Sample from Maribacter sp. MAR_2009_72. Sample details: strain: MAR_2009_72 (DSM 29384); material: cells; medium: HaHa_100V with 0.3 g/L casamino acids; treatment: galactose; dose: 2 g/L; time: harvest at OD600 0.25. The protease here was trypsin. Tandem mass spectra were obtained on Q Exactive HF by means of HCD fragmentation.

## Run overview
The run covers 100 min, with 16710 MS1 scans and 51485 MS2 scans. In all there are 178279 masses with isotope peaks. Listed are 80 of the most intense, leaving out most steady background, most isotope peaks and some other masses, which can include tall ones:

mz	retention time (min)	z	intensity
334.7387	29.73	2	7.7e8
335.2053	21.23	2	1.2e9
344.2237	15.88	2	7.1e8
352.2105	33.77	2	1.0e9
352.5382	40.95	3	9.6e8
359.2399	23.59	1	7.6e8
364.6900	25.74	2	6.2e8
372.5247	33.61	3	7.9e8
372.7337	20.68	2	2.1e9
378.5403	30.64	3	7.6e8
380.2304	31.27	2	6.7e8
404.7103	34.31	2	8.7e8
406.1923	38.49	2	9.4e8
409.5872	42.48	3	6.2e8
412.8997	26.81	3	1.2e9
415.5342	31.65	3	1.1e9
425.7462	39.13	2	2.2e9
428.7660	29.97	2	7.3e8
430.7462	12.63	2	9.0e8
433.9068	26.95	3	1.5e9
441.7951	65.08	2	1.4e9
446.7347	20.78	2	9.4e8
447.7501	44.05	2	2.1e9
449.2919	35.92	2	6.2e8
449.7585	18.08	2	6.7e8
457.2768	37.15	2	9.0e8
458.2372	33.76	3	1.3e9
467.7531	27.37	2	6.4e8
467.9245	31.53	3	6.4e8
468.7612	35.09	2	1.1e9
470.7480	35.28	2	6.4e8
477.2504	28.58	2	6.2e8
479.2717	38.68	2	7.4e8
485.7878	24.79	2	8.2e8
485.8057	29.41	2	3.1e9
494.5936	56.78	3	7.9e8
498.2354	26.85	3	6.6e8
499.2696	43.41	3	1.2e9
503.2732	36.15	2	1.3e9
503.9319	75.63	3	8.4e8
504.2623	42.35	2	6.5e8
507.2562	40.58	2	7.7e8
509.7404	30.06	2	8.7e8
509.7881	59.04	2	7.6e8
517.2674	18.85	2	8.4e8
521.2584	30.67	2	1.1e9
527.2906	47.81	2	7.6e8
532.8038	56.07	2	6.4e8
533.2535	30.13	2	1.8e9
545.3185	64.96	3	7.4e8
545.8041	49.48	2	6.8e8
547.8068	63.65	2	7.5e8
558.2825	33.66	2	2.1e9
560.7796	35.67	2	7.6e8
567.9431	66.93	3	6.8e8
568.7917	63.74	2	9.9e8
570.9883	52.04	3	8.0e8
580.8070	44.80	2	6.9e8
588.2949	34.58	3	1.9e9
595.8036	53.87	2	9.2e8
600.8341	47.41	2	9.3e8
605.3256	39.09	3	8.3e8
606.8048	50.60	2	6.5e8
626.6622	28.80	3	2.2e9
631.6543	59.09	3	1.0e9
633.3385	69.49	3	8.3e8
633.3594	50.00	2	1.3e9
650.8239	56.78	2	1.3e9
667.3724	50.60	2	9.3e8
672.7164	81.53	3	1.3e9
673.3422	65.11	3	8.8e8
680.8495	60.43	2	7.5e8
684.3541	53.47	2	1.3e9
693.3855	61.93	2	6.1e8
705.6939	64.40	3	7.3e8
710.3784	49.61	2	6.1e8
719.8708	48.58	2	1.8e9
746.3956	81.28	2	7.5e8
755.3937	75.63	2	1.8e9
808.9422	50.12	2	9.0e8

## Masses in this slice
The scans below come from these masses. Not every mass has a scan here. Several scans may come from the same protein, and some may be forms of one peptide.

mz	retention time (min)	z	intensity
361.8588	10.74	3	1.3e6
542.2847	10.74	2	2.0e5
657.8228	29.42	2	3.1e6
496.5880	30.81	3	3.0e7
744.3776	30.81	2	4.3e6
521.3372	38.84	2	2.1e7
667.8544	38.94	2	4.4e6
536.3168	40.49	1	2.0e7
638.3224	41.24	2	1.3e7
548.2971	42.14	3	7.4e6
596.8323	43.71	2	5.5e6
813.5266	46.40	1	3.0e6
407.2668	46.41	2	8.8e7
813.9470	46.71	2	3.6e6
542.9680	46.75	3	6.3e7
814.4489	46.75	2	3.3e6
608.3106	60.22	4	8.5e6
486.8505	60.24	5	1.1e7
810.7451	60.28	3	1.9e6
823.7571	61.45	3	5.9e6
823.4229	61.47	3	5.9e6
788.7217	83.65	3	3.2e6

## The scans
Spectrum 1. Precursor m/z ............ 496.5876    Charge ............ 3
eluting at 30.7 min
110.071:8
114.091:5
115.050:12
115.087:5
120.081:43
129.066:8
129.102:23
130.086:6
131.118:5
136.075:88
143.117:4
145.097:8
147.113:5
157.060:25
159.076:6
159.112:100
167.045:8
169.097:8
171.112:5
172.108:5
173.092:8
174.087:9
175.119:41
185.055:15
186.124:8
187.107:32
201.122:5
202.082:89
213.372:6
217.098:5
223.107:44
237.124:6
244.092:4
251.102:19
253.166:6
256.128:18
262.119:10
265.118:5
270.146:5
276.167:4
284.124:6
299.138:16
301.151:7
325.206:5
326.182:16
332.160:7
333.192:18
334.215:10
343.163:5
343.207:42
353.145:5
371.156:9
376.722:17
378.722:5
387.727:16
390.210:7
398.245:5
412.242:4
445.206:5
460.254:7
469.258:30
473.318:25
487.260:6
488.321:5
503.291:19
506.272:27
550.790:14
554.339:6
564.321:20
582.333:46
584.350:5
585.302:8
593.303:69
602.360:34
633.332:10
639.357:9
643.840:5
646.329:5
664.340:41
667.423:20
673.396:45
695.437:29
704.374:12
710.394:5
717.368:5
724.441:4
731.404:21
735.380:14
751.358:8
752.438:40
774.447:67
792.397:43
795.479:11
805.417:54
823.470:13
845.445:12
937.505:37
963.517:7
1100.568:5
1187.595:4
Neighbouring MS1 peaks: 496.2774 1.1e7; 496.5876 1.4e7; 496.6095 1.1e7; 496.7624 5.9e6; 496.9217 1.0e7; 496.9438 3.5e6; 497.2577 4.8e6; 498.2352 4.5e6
Ion assignments: [(136.075, "immonium Y"), (174.087, "a2"), (175.119, "y1"), (185.055, "b2-NH3"), (202.082, "b2"), (284.124, "b3-NH3"), (301.151, "b3"), (371.156, "b4-NH3"), (378.722, "y7-H2O^2+"), (387.727, "y7^2+"), (460.254, "y8-H2O^2+"), (469.258, "y8^2+"), (473.318, "y4"), (550.790, "y9^2+"), (584.350, "y5-H2O"), (585.302, "y10-H2O^2+"), (602.360, "y5"), (643.840, "y11^2+"), (673.396, "y6"), (774.447, "y7"), (937.505, "y8"), (1100.568, "y9"), (1187.595, "y10")]
Leading candidate: SNVSYYTAEGLKR [very strong, 99%]
Probable second peptide in the scan: LRAPGSIGAASYPAR/3 at m/z 496.28, with y3 343.207, y4 506.272, b6 582.333, y5 593.303, y6 664.340, y7 735.380, b8 752.438, y8 792.397

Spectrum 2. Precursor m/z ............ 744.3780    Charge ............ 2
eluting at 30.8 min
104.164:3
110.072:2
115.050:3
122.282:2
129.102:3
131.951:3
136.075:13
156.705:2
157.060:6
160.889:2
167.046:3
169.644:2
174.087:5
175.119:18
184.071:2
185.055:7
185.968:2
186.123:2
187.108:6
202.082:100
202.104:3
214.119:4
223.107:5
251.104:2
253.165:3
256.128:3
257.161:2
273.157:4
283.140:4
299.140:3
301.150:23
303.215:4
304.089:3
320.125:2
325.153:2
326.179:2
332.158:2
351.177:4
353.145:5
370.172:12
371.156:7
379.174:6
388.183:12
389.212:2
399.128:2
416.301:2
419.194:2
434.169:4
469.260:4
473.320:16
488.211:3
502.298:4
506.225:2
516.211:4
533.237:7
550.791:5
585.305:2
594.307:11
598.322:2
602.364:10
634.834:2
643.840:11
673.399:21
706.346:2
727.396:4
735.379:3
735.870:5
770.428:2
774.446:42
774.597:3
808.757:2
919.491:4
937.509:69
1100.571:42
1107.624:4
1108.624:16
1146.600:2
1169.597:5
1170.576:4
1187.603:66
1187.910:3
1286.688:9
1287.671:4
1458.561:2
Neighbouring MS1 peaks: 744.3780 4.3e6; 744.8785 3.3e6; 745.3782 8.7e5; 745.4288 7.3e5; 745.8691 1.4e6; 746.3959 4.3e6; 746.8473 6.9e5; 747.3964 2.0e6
Same neutral mass as scan 1, in a different charge state and at about the same time. Recurring here: scan 1's y6, y7, y8, y8^2+, y9, y9^2+, y10 and y11^2+.
Ion assignments: [(136.075, "immonium Y"), (174.087, "a2"), (175.119, "y1"), (184.071, "b2-H2O"), (185.055, "b2-NH3"), (186.123, "internal NV-CO"), (187.108, "internal VS"), (202.082, "b2"), (214.119, "internal NV"), (223.107, "internal SY-CO"), (251.104, "internal SY"), (273.157, "a3"), (283.140, "b3-H2O"), (301.150, "b3"), (303.215, "y2"), (370.172, "b4-H2O"), (371.156, "b4-NH3"), (388.183, "b4"), (416.301, "y3"), (469.260, "y8^2+"), (473.320, "y4"), (533.237, "b5-H2O"), (550.791, "y9^2+"), (585.305, "y10-H2O^2+"), (594.307, "y10^2+"), (602.364, "y5"), (634.834, "y11-H2O^2+"), (643.840, "y11^2+"), (673.399, "y6"), (735.379, "p-H2O^2+"), (735.870, "p-NH3^2+"), (774.446, "y7"), (919.491, "y8-H2O"), (937.509, "y8"), (1100.571, "y9"), (1169.597, "y10-H2O"), (1170.576, "y10-NH3"), (1187.603, "y10")]
Leading candidate: SNVSYYTAEGLKR [very strong, 99%]

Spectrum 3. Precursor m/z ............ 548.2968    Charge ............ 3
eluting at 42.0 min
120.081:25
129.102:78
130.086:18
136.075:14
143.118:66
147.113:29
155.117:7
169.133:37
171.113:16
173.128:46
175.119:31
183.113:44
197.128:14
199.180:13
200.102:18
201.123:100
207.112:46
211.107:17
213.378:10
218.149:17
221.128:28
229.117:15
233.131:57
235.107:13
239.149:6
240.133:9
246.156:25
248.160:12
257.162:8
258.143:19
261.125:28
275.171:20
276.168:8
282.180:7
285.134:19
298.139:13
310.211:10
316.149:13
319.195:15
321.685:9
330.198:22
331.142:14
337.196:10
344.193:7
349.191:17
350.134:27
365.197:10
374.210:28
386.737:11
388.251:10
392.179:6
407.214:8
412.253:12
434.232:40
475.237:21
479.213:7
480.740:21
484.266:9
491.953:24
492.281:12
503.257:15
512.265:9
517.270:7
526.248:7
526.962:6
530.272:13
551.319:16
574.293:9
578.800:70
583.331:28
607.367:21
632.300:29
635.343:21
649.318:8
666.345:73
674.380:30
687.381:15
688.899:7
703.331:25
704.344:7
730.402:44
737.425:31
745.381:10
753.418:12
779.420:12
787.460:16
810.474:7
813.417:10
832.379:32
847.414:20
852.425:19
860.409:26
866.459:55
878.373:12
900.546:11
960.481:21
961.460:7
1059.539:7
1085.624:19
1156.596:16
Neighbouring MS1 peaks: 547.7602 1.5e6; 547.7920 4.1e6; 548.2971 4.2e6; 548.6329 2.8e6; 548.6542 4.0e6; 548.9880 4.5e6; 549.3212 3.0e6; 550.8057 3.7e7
Ion assignments: [(175.119, "y1"), (197.128, "b2-CH4SO"), (233.131, "a2"), (261.125, "b2"), (310.211, "b3-CH4SO"), (374.210, "b3"), (480.740, "y8^2+"), (517.270, "y4"), (526.962, "p-CH4SO^3+"), (530.272, "y9^2+"), (578.800, "y10^2+"), (635.343, "y11^2+"), (703.331, "y6"), (832.379, "y7"), (960.481, "y8"), (1059.539, "y9"), (1156.596, "y10")]
Leading candidate: M(ox)LIIPVKEGENIDR [strong, 90%]
Source protein: Small ribosomal subunit protein bS21 (rpsU, A0A1H4J850, Maribacter dokdonensis)
Probable second peptide in the scan: GIPYKGQILNQIATK/3 at m/z 548.65, with y1 147.113, b2 171.113, y2 248.160, y3 319.195, y6 674.380, y7 787.460, y8 900.546, y10 1085.624

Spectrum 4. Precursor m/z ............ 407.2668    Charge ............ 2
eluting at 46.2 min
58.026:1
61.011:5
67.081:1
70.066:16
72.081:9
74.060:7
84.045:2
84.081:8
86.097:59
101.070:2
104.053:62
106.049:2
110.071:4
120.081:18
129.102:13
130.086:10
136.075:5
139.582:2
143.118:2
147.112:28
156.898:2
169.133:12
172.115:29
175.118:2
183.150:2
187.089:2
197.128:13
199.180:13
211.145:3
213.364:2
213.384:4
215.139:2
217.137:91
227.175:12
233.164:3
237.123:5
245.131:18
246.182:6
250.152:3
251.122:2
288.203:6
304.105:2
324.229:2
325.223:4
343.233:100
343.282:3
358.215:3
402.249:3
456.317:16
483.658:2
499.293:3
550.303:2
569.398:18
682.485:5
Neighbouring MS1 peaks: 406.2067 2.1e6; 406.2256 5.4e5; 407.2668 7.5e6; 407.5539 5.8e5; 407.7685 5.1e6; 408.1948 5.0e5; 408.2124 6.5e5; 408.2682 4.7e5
Ion assignments: [(70.066, "immonium P"), (72.081, "immonium V"), (84.081, "immonium K-NH3"), (86.097, "immonium L/I"), (104.053, "immonium M"), (129.102, "y1-H2O"), (130.086, "y1-NH3"), (147.112, "y1"), (169.133, "internal PV-CO"), (183.150, "internal IP-CO"), (197.128, "internal PV"), (199.180, "internal LI-CO"), (211.145, "internal IP"), (217.137, "a2"), (227.175, "internal LI"), (245.131, "b2"), (246.182, "y2"), (324.229, "internal IIP"), (325.223, "y3-H2O"), (343.233, "y3"), (358.215, "b3"), (456.317, "y4"), (569.398, "y5"), (682.485, "y6")]
Leading candidate: MLIIPVK [very strong, 99%]
Source protein: Small ribosomal subunit protein bS21 (rpsU, A0A1H4J850, Maribacter dokdonensis)

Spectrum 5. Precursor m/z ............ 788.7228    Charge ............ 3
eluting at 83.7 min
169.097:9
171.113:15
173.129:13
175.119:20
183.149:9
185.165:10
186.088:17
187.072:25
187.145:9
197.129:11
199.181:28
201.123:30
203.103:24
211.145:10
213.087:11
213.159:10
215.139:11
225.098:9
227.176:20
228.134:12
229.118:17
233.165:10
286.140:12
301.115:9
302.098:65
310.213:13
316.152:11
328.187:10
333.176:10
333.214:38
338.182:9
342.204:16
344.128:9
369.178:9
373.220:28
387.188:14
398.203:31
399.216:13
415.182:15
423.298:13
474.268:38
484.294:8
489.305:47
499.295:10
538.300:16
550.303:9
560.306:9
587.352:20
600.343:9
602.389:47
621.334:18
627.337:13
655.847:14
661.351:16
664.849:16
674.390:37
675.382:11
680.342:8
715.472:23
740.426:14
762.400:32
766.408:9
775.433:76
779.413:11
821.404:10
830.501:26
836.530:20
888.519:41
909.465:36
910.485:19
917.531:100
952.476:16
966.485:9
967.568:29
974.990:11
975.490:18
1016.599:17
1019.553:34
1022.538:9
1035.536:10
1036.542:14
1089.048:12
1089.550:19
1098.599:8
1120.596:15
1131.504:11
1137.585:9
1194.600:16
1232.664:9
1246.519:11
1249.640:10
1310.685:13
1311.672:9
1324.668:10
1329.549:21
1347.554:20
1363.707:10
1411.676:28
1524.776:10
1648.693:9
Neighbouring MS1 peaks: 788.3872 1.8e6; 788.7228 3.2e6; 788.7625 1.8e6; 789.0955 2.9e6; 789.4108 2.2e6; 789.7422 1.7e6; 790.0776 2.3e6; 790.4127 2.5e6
Ion assignments: no ion series assigned
Leading candidate: unknown

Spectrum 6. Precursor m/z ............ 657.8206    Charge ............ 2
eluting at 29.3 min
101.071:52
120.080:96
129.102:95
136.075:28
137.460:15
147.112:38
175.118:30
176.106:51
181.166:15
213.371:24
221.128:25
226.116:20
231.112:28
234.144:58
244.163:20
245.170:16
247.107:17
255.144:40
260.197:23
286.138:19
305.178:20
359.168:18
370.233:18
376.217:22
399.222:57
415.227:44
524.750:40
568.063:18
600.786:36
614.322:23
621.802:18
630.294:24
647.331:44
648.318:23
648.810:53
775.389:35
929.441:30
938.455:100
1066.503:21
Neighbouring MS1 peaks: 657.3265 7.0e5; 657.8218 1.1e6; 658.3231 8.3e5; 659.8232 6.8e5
Ion assignments: no ion series assigned
Leading candidate: none found

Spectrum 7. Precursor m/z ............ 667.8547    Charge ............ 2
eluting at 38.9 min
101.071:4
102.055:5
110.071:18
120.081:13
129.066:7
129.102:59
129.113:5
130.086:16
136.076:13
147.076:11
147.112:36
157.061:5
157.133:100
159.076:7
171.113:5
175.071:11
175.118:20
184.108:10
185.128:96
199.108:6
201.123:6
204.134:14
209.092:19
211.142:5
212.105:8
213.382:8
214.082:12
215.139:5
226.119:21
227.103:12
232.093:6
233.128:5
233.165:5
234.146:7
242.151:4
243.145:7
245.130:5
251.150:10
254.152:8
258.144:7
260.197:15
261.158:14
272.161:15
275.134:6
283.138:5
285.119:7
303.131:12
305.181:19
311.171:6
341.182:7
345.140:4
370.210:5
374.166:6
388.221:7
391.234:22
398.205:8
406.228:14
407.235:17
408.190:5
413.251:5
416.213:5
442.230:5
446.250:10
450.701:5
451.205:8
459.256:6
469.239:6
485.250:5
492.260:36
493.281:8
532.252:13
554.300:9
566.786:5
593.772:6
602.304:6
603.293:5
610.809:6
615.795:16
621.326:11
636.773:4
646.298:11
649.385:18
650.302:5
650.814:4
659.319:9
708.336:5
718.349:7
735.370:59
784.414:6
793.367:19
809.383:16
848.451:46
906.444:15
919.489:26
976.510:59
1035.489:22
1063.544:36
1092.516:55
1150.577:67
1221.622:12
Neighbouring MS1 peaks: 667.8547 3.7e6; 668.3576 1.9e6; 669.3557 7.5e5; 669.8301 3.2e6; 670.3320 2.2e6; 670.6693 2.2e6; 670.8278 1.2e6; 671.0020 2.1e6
Ion assignments: [(101.071, "internal GA-CO"), (102.055, "immonium E"), (129.066, "internal GA"), (129.102, "y1-H2O"), (130.086, "y1-NH3"), (147.076, "internal SS-CO"), (147.112, "y1"), (157.061, "internal SS-H2O"), (157.133, "a2"), (159.076, "internal AS"), (175.071, "internal SS"), (185.128, "b2"), (214.082, "internal SSG-H2O"), (232.093, "internal SSG"), (242.151, "internal GAI"), (245.130, "internal ML"), (254.152, "b3-H2O"), (260.197, "y2"), (272.161, "b3"), (303.131, "internal ASSG"), (341.182, "b4-H2O"), (345.140, "internal NET"), (388.221, "a5"), (391.234, "y3"), (398.205, "b5-H2O"), (416.213, "b5"), (469.239, "b6-H2O"), (566.786, "y11-H2O^2+"), (602.304, "y12-H2O^2+"), (621.326, "y5"), (718.349, "y6-NH3"), (735.370, "y6"), (848.451, "y7"), (919.489, "y8"), (976.510, "y9"), (1063.544, "y10"), (1150.577, "y11"), (1221.622, "y12")]
Leading candidate: LASSGAINETMLK [very strong, 99%]

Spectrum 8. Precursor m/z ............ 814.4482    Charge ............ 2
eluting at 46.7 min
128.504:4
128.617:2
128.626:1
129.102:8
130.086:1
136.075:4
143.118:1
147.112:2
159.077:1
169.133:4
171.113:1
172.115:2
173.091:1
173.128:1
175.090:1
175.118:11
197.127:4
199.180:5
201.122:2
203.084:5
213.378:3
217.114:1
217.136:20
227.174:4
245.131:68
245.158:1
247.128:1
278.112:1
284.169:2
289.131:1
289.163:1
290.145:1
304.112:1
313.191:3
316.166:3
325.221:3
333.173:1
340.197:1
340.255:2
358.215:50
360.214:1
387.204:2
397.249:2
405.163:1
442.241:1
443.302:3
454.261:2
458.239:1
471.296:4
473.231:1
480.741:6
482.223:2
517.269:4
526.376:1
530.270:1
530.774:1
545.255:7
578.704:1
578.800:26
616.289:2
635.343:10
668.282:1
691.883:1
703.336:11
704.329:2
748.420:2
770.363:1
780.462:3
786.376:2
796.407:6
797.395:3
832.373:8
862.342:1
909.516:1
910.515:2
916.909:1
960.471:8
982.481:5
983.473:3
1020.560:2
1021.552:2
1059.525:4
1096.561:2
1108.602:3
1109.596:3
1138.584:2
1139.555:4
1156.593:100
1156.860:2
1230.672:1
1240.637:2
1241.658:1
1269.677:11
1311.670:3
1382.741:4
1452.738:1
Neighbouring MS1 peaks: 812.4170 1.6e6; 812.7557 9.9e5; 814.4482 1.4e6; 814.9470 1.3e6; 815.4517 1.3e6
Ion assignments: [(169.133, "internal PV-CO"), (175.118, "y1"), (197.127, "internal PV"), (199.180, "internal LI-CO"), (217.136, "a2"), (227.174, "internal LI"), (245.131, "b2"), (290.145, "y2"), (325.221, "internal PVK"), (340.255, "internal LII"), (358.215, "b3"), (443.302, "a4"), (454.261, "b8-NH3^2+"), (471.296, "b4"), (480.741, "y8^2+"), (517.269, "y4"), (530.270, "y9^2+"), (530.774, "y9^2+ isotope"), (578.800, "y10^2+"), (635.343, "y11^2+"), (691.883, "y12^2+"), (703.336, "y6"), (748.420, "y13^2+"), (832.373, "y7"), (960.471, "y8"), (1059.525, "y9"), (1138.584, "y10-H2O"), (1139.555, "y10-NH3"), (1156.593, "y10"), (1269.677, "y11"), (1382.741, "y12")]
Leading candidate: MLIIPVKEGENIDR isolated at M+1 [very strong, 99%]
Source protein: Small ribosomal subunit protein bS21 (rpsU, A0A1H4J850, Maribacter dokdonensis)

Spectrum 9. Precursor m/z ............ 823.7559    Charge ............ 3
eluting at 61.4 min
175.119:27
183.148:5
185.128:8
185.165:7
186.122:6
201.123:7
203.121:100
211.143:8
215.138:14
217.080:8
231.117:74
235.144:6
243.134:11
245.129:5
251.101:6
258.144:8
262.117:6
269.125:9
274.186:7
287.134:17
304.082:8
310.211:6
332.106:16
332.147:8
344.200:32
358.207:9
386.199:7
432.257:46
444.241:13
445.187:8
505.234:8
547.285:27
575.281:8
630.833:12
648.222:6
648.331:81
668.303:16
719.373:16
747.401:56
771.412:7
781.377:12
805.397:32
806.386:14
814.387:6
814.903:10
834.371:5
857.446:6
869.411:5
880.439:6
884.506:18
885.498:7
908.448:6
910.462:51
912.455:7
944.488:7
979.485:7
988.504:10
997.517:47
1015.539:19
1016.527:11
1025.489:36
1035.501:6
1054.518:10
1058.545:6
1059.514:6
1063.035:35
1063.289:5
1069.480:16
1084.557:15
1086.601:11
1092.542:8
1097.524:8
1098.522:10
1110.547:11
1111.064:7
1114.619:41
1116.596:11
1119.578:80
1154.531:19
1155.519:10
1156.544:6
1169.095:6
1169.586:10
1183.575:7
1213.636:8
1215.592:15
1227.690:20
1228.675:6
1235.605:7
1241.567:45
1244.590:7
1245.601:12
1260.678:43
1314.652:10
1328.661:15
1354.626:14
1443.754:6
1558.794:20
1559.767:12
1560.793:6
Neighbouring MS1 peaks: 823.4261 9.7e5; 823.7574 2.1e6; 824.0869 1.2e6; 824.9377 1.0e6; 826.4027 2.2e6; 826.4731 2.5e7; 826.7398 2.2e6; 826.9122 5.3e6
Ion assignments: [(175.119, "y1"), (183.148, "internal PI-CO"), (201.123, "internal LS"), (203.121, "a2"), (211.143, "internal PI"), (217.080, "internal SE"), (231.117, "b2"), (258.144, "internal SAV"), (274.186, "y2"), (310.211, "internal PIV"), (332.106, "internal SED"), (344.200, "b3"), (432.257, "y4"), (547.285, "y5"), (648.331, "y6"), (747.401, "y7"), (805.397, "b7"), (910.462, "y8"), (988.504, "y18-H2O^2+"), (997.517, "y18^2+"), (1015.539, "b9"), (1025.489, "y9"), (1054.518, "y19-NH3^2+"), (1063.035, "y19^2+"), (1111.064, "y20-NH3^2+"), (1114.619, "b10"), (1119.578, "y20^2+"), (1154.531, "y10"), (1169.095, "y21^2+"), (1227.690, "b11"), (1241.567, "y11"), (1354.626, "y12"), (1443.754, "b13"), (1558.794, "b14")]
Leading candidate: MVLMSSRPIVLSEDYVTDSAVR isolated at M+1 [very strong, 99%]

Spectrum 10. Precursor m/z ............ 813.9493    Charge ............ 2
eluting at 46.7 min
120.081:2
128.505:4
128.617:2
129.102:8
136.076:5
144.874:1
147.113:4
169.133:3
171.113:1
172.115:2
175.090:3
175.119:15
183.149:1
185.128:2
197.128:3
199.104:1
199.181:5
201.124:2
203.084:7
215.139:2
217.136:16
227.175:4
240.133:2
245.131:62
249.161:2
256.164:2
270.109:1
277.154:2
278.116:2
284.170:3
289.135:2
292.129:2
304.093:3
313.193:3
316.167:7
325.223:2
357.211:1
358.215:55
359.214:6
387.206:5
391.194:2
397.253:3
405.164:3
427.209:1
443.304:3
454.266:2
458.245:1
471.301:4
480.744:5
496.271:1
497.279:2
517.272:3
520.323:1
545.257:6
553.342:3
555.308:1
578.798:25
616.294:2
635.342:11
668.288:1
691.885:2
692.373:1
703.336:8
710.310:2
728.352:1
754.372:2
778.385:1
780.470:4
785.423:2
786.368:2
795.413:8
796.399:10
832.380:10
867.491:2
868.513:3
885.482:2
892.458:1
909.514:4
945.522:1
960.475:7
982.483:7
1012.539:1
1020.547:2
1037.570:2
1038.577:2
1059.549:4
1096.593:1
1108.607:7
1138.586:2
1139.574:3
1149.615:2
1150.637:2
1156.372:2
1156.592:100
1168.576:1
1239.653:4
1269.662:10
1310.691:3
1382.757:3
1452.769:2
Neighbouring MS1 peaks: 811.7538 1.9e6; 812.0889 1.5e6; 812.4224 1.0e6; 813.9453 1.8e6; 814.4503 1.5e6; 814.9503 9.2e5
Compared with scan 3, this peptide measures about 15.98 Da lighter. Shared peaks include scan 3's y6, y7, y8, y8^2+, y9, y10, y10^2+ and y11^2+. Shifted by that mass: scan 3's b3 to 358.215.
Ion assignments: [(169.133, "internal PV-CO"), (175.119, "y1"), (197.128, "internal PV"), (199.181, "internal LI-CO"), (217.136, "a2"), (227.175, "internal LI"), (245.131, "b2"), (325.223, "internal PVK"), (357.211, "internal VKE"), (358.215, "b3"), (443.304, "a4"), (454.266, "b8-NH3^2+"), (471.301, "b4"), (480.744, "y8^2+"), (517.272, "y4"), (578.798, "y10^2+"), (635.342, "y11^2+"), (691.885, "y12^2+"), (703.336, "y6"), (832.380, "y7"), (960.475, "y8"), (1059.549, "y9"), (1138.586, "y10-H2O"), (1139.574, "y10-NH3"), (1156.592, "y10"), (1382.757, "y12"), (1452.769, "b13")]
Leading candidate: MLIIPVKEGENIDR [very strong, 99%]
Source protein: Small ribosomal subunit protein bS21 (rpsU, A0A1H4J850, Maribacter dokdonensis)

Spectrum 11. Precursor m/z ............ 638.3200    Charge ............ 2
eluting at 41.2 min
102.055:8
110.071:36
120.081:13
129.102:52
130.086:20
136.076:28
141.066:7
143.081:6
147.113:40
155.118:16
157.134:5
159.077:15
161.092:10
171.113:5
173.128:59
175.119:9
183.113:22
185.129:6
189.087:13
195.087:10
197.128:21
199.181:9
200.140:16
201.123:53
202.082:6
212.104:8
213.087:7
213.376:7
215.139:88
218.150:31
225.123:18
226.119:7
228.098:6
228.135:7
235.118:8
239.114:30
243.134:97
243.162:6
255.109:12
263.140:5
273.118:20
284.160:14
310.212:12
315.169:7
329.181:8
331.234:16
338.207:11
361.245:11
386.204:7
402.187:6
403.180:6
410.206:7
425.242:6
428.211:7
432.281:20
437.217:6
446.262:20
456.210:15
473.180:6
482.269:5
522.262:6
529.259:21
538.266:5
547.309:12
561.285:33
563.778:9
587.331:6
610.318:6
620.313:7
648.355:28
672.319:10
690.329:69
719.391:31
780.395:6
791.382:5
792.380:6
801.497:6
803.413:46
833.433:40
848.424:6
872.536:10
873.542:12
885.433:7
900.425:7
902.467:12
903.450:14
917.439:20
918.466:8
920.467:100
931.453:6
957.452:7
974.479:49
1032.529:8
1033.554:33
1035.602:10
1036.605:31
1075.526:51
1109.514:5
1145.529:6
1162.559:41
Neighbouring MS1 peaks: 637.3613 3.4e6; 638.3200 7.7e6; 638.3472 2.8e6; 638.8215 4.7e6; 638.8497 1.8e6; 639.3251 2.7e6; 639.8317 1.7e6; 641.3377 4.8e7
Ion assignments: [(102.055, "immonium E"), (129.102, "y1-H2O"), (130.086, "y1-NH3"), (147.113, "y1"), (173.128, "a2"), (183.113, "b2-H2O"), (200.140, "y2-H2O"), (201.123, "b2"), (218.150, "y2"), (255.109, "internal TGN-H2O"), (273.118, "internal TGN"), (284.160, "b3-H2O"), (331.234, "y3"), (386.204, "internal TGNL"), (446.262, "y4"), (456.210, "b5-NH3"), (529.259, "y10-H2O^2+"), (538.266, "y10^2+"), (561.285, "y5"), (672.319, "y6-H2O"), (690.329, "y6"), (803.413, "y7"), (900.425, "y8-NH3"), (957.452, "y9-NH3"), (974.479, "y9"), (1075.526, "y10"), (1145.529, "y11-NH3"), (1162.559, "y11")]
Leading candidate: ISTGNLEDDIAK [strong, 90%]
Probable second peptide in the scan: ELISNATDATLK/2 at m/z 638.34, with b2 243.134, y3 361.245, y4 432.281, y5 547.309, y6 648.355, y7 719.391, y8 833.433, y9 920.467, y10 1033.554

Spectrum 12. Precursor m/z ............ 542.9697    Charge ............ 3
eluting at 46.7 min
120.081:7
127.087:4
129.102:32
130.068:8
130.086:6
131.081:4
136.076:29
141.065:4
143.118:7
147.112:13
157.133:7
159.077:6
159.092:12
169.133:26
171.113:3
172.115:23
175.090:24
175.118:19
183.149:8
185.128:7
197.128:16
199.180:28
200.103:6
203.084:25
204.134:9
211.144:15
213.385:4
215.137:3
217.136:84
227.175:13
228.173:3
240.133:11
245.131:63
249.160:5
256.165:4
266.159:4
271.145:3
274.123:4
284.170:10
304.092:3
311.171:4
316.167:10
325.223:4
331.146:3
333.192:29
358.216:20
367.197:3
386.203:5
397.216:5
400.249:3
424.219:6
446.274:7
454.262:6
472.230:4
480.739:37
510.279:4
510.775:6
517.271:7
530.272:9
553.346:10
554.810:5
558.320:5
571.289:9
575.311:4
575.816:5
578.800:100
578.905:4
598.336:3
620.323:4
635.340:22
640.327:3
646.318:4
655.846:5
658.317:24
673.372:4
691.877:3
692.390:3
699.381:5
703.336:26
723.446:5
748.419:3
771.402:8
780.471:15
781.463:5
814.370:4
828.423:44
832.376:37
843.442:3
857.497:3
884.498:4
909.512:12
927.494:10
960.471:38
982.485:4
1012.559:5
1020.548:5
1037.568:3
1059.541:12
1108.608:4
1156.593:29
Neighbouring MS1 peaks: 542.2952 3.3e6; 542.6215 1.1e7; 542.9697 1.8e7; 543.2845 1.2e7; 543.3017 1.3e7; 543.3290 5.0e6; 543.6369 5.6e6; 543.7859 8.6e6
The same neutral mass as scan 10, in a different charge state and at about the same time. Shared peaks include scan 10's y7, y8, y8^2+, y9, y10, y10^2+, y11^2+ and y12^2+.
Ion assignments: [(169.133, "internal PV-CO"), (175.118, "y1"), (183.149, "internal IP-CO"), (197.128, "internal PV"), (199.180, "internal LI-CO"), (211.144, "internal IP"), (217.136, "a2"), (227.175, "internal LI"), (245.131, "b2"), (325.223, "internal PVK"), (358.216, "b3"), (386.203, "y3-NH3"), (454.262, "b8-NH3^2+"), (472.230, "y8-NH3^2+"), (480.739, "y8^2+"), (517.271, "y4"), (530.272, "y9^2+"), (578.800, "y10^2+"), (635.340, "y11^2+"), (640.327, "internal PVKEGE"), (646.318, "y5"), (691.877, "y12^2+"), (703.336, "y6"), (748.419, "y13^2+"), (814.370, "y7-H2O"), (832.376, "y7"), (960.471, "y8"), (1059.541, "y9"), (1156.593, "y10")]
Leading candidate: MLIIPVKEGENIDR [very strong, 99%]
Source protein: Small ribosomal subunit protein bS21 (rpsU, A0A1H4J850, Maribacter dokdonensis)
Probable second peptide in the scan: GTVGLSFGYGK/2 at m/z 543.28, with y1 147.112, b2 159.077, y2 204.134, y3 367.197, y4 424.219, y5 571.289, y6 658.317, y7 771.402, y8 828.423, y9 927.494

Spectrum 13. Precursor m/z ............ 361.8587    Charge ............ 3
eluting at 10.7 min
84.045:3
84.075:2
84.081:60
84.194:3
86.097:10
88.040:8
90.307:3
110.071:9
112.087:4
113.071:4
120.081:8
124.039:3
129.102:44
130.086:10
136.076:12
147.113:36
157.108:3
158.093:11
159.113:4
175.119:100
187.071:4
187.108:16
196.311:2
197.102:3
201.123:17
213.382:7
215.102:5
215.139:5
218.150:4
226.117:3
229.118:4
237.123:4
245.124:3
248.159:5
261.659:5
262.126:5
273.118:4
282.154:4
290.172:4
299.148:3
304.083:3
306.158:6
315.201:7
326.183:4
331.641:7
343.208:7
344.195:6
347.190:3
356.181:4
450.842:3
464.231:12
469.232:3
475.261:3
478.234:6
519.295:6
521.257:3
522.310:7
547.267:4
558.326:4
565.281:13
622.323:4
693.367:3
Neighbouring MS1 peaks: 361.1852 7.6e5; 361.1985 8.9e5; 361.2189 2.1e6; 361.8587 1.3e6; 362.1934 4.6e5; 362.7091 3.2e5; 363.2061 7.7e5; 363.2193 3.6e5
Ion assignments: [(84.081, "immonium K-NH3"), (88.040, "immonium D"), (112.087, "immonium R-NH3"), (120.081, "immonium F"), (157.108, "y1-H2O"), (158.093, "y1-NH3"), (175.119, "y1"), (306.158, "y2"), (347.190, "y6^2+"), (356.181, "p-NH3^3+"), (464.231, "y4"), (469.232, "y8-H2O^2+"), (478.234, "y8^2+"), (519.295, "b4"), (547.267, "y5-H2O"), (565.281, "y5"), (693.367, "y6")]
Leading candidate: KFDKTGTMR [very strong, 99%]
Source protein: Small ribosomal subunit protein bS21 (rpsU, A0A1H4J850, Maribacter dokdonensis)

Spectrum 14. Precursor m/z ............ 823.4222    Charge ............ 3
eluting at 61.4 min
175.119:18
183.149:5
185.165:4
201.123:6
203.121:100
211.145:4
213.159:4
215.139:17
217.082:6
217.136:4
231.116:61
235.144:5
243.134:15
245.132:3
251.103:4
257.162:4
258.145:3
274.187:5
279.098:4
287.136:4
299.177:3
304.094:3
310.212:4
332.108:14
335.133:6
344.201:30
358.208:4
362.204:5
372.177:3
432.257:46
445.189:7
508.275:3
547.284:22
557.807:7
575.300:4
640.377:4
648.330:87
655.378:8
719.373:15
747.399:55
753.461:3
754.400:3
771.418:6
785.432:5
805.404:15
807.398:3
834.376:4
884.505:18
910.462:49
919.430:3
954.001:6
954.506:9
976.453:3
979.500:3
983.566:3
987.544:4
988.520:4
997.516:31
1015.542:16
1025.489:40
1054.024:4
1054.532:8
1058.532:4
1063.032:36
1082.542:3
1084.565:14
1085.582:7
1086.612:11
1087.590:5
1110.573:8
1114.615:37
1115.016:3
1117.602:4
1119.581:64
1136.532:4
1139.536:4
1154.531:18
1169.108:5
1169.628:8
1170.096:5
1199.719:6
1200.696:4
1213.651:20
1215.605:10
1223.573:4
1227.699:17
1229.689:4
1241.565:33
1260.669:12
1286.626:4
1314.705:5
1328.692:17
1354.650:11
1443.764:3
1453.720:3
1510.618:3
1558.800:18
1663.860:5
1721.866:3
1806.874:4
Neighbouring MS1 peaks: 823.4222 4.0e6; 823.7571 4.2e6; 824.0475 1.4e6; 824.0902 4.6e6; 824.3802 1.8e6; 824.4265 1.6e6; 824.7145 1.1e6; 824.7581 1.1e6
Ion assignments: [(175.119, "y1"), (183.149, "internal PI-CO"), (185.165, "internal VL-CO"), (201.123, "internal LS"), (203.121, "a2"), (211.145, "internal PI"), (213.159, "internal VL"), (217.082, "internal SE"), (217.136, "internal LM-CO"), (231.116, "b2"), (245.132, "internal LM"), (251.103, "internal DY-CO"), (257.162, "y2-NH3"), (258.145, "internal SAV"), (274.187, "y2"), (279.098, "internal DY"), (310.212, "internal PIV"), (332.108, "internal SED"), (344.201, "b3"), (432.257, "y4"), (445.189, "internal LSED"), (508.275, "b9^2+"), (547.284, "y5"), (557.807, "b10^2+"), (648.330, "y6"), (747.399, "y7"), (805.404, "b7"), (910.462, "y8"), (954.001, "y17^2+"), (954.506, "y17^2+ isotope"), (987.544, "a9"), (997.516, "y18^2+"), (1015.542, "b9"), (1025.489, "y9"), (1063.032, "y19^2+"), (1086.612, "a10"), (1110.573, "y20-H2O^2+"), (1114.615, "b10"), (1119.581, "y20^2+"), (1136.532, "y10-H2O"), (1154.531, "y10"), (1169.108, "y21^2+"), (1227.699, "b11"), (1241.565, "y11"), (1354.650, "y12"), (1443.764, "b13"), (1453.720, "y13"), (1558.800, "b14"), (1663.860, "y15"), (1721.866, "b15")]
Leading candidate: MVLMSSRPIVLSEDYVTDSAVR [very strong, 99%]

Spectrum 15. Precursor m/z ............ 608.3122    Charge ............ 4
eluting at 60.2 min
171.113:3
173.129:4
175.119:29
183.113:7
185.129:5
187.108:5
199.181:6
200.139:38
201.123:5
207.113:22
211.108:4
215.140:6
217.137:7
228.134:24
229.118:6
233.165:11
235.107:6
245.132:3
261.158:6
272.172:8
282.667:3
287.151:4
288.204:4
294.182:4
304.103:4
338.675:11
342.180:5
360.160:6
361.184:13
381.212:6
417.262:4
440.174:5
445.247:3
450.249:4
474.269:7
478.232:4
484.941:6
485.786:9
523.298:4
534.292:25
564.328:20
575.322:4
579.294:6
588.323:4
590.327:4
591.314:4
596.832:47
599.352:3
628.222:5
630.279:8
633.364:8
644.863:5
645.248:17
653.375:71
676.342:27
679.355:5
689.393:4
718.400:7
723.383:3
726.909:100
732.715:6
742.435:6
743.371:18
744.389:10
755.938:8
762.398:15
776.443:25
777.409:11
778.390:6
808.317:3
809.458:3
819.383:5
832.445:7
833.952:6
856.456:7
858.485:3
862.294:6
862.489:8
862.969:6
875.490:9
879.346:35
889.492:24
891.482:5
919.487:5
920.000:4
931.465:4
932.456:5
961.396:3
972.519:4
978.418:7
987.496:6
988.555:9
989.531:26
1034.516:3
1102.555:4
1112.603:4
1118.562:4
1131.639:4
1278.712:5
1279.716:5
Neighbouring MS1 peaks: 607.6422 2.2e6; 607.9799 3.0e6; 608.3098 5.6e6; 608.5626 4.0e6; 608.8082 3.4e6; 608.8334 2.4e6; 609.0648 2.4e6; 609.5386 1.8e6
Ion assignments: [(175.119, "y1"), (201.123, "internal LD-CO"), (207.113, "a2"), (229.118, "internal LD"), (233.165, "internal FL-CO"), (235.107, "b2"), (261.158, "internal FL"), (282.667, "y4^2+"), (417.262, "internal LFR"), (440.174, "b8^2+"), (445.247, "y7^2+"), (478.232, "b4"), (484.941, "y11^3+"), (523.298, "y8^2+"), (564.328, "y4"), (575.322, "y14^3+"), (588.323, "y9-NH3^2+"), (596.832, "y9^2+"), (644.863, "y10-NH3^2+"), (653.375, "y10^2+"), (679.355, "y5"), (718.400, "y11-NH3^2+"), (726.909, "y11^2+"), (732.715, "y18^3+"), (776.443, "y12^2+"), (833.952, "y13^2+"), (879.346, "b8"), (889.492, "y7"), (919.487, "y15^2+"), (961.396, "b9-NH3"), (978.418, "b9"), (1034.516, "y17^2+")]
Leading candidate: AYKDDNGDVFLFRPLDNFKR [very strong, 99%]

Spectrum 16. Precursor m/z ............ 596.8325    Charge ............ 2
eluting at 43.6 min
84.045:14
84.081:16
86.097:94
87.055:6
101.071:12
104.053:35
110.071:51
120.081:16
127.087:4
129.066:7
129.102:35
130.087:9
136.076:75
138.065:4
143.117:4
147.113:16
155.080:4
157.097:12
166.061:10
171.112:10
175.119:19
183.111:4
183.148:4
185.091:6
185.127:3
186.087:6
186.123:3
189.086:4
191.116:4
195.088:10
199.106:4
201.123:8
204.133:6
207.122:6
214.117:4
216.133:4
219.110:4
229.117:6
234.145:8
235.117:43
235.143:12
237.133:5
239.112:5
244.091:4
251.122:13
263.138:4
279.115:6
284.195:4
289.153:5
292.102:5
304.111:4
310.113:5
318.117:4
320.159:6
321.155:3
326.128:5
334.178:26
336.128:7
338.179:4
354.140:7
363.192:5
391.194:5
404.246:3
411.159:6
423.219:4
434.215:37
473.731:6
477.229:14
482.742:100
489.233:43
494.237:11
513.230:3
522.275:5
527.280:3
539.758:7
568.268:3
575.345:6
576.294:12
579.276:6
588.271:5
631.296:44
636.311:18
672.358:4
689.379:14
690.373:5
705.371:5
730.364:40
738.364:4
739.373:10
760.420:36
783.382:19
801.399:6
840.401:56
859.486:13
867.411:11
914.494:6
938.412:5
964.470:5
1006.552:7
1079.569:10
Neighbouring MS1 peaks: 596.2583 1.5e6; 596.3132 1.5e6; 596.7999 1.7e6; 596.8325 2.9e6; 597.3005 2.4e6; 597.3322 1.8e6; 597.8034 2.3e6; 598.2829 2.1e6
Ion assignments: [(84.045, "immonium E-H2O"), (84.081, "immonium K-NH3"), (86.097, "immonium L/I"), (87.055, "immonium N"), (129.102, "y1-H2O"), (130.087, "y1-NH3"), (136.076, "immonium Y"), (143.117, "a2"), (147.113, "y1"), (171.112, "b2"), (216.133, "y2-H2O"), (234.145, "y2"), (284.195, "internal VAL"), (320.159, "internal GYV"), (334.178, "b3"), (363.192, "y3"), (391.194, "internal GYVA"), (477.229, "y4"), (576.294, "y5"), (672.358, "y6-NH3"), (689.379, "y6"), (760.420, "y7"), (859.486, "y8"), (1079.569, "y10")]
Leading candidate: IGYVALVNESK [very strong, 99%]

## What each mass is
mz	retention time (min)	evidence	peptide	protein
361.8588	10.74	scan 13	KFDKTGTMR	rpsU
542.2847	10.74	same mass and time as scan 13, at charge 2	KFDKTGTMR	rpsU
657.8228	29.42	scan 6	unassigned	-
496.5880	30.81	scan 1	SNVSYYTAEGLKR	-
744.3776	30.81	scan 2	SNVSYYTAEGLKR	-
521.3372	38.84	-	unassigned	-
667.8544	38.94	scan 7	LASSGAINETMLK	-
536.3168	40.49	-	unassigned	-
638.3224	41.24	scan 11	ISTGNLEDDIAK	-
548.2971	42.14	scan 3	M(ox)LIIPVKEGENIDR	rpsU
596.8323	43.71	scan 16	IGYVALVNESK	-
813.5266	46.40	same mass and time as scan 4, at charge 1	MLIIPVK	rpsU
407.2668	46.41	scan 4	MLIIPVK	rpsU
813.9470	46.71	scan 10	MLIIPVKEGENIDR	rpsU
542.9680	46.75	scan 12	MLIIPVKEGENIDR	rpsU
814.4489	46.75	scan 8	MLIIPVKEGENIDR isolated at M+1	rpsU
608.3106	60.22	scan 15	AYKDDNGDVFLFRPLDNFKR	-
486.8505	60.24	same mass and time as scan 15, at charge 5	AYKDDNGDVFLFRPLDNFKR	-
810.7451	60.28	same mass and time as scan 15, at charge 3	AYKDDNGDVFLFRPLDNFKR	-
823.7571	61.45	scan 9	MVLMSSRPIVLSEDYVTDSAVR isolated at M+1	-
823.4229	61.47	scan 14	MVLMSSRPIVLSEDYVTDSAVR	-
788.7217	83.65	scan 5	unassigned	-

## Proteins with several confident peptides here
- Scans 3, 4, 8, 10, 12 and 13: 3 peptides of Small ribosomal subunit protein bS21 (rpsU, A0A1H4J850, Maribacter dokdonensis). These scans cover residues 1-14 and 22-30 of its 64 residues.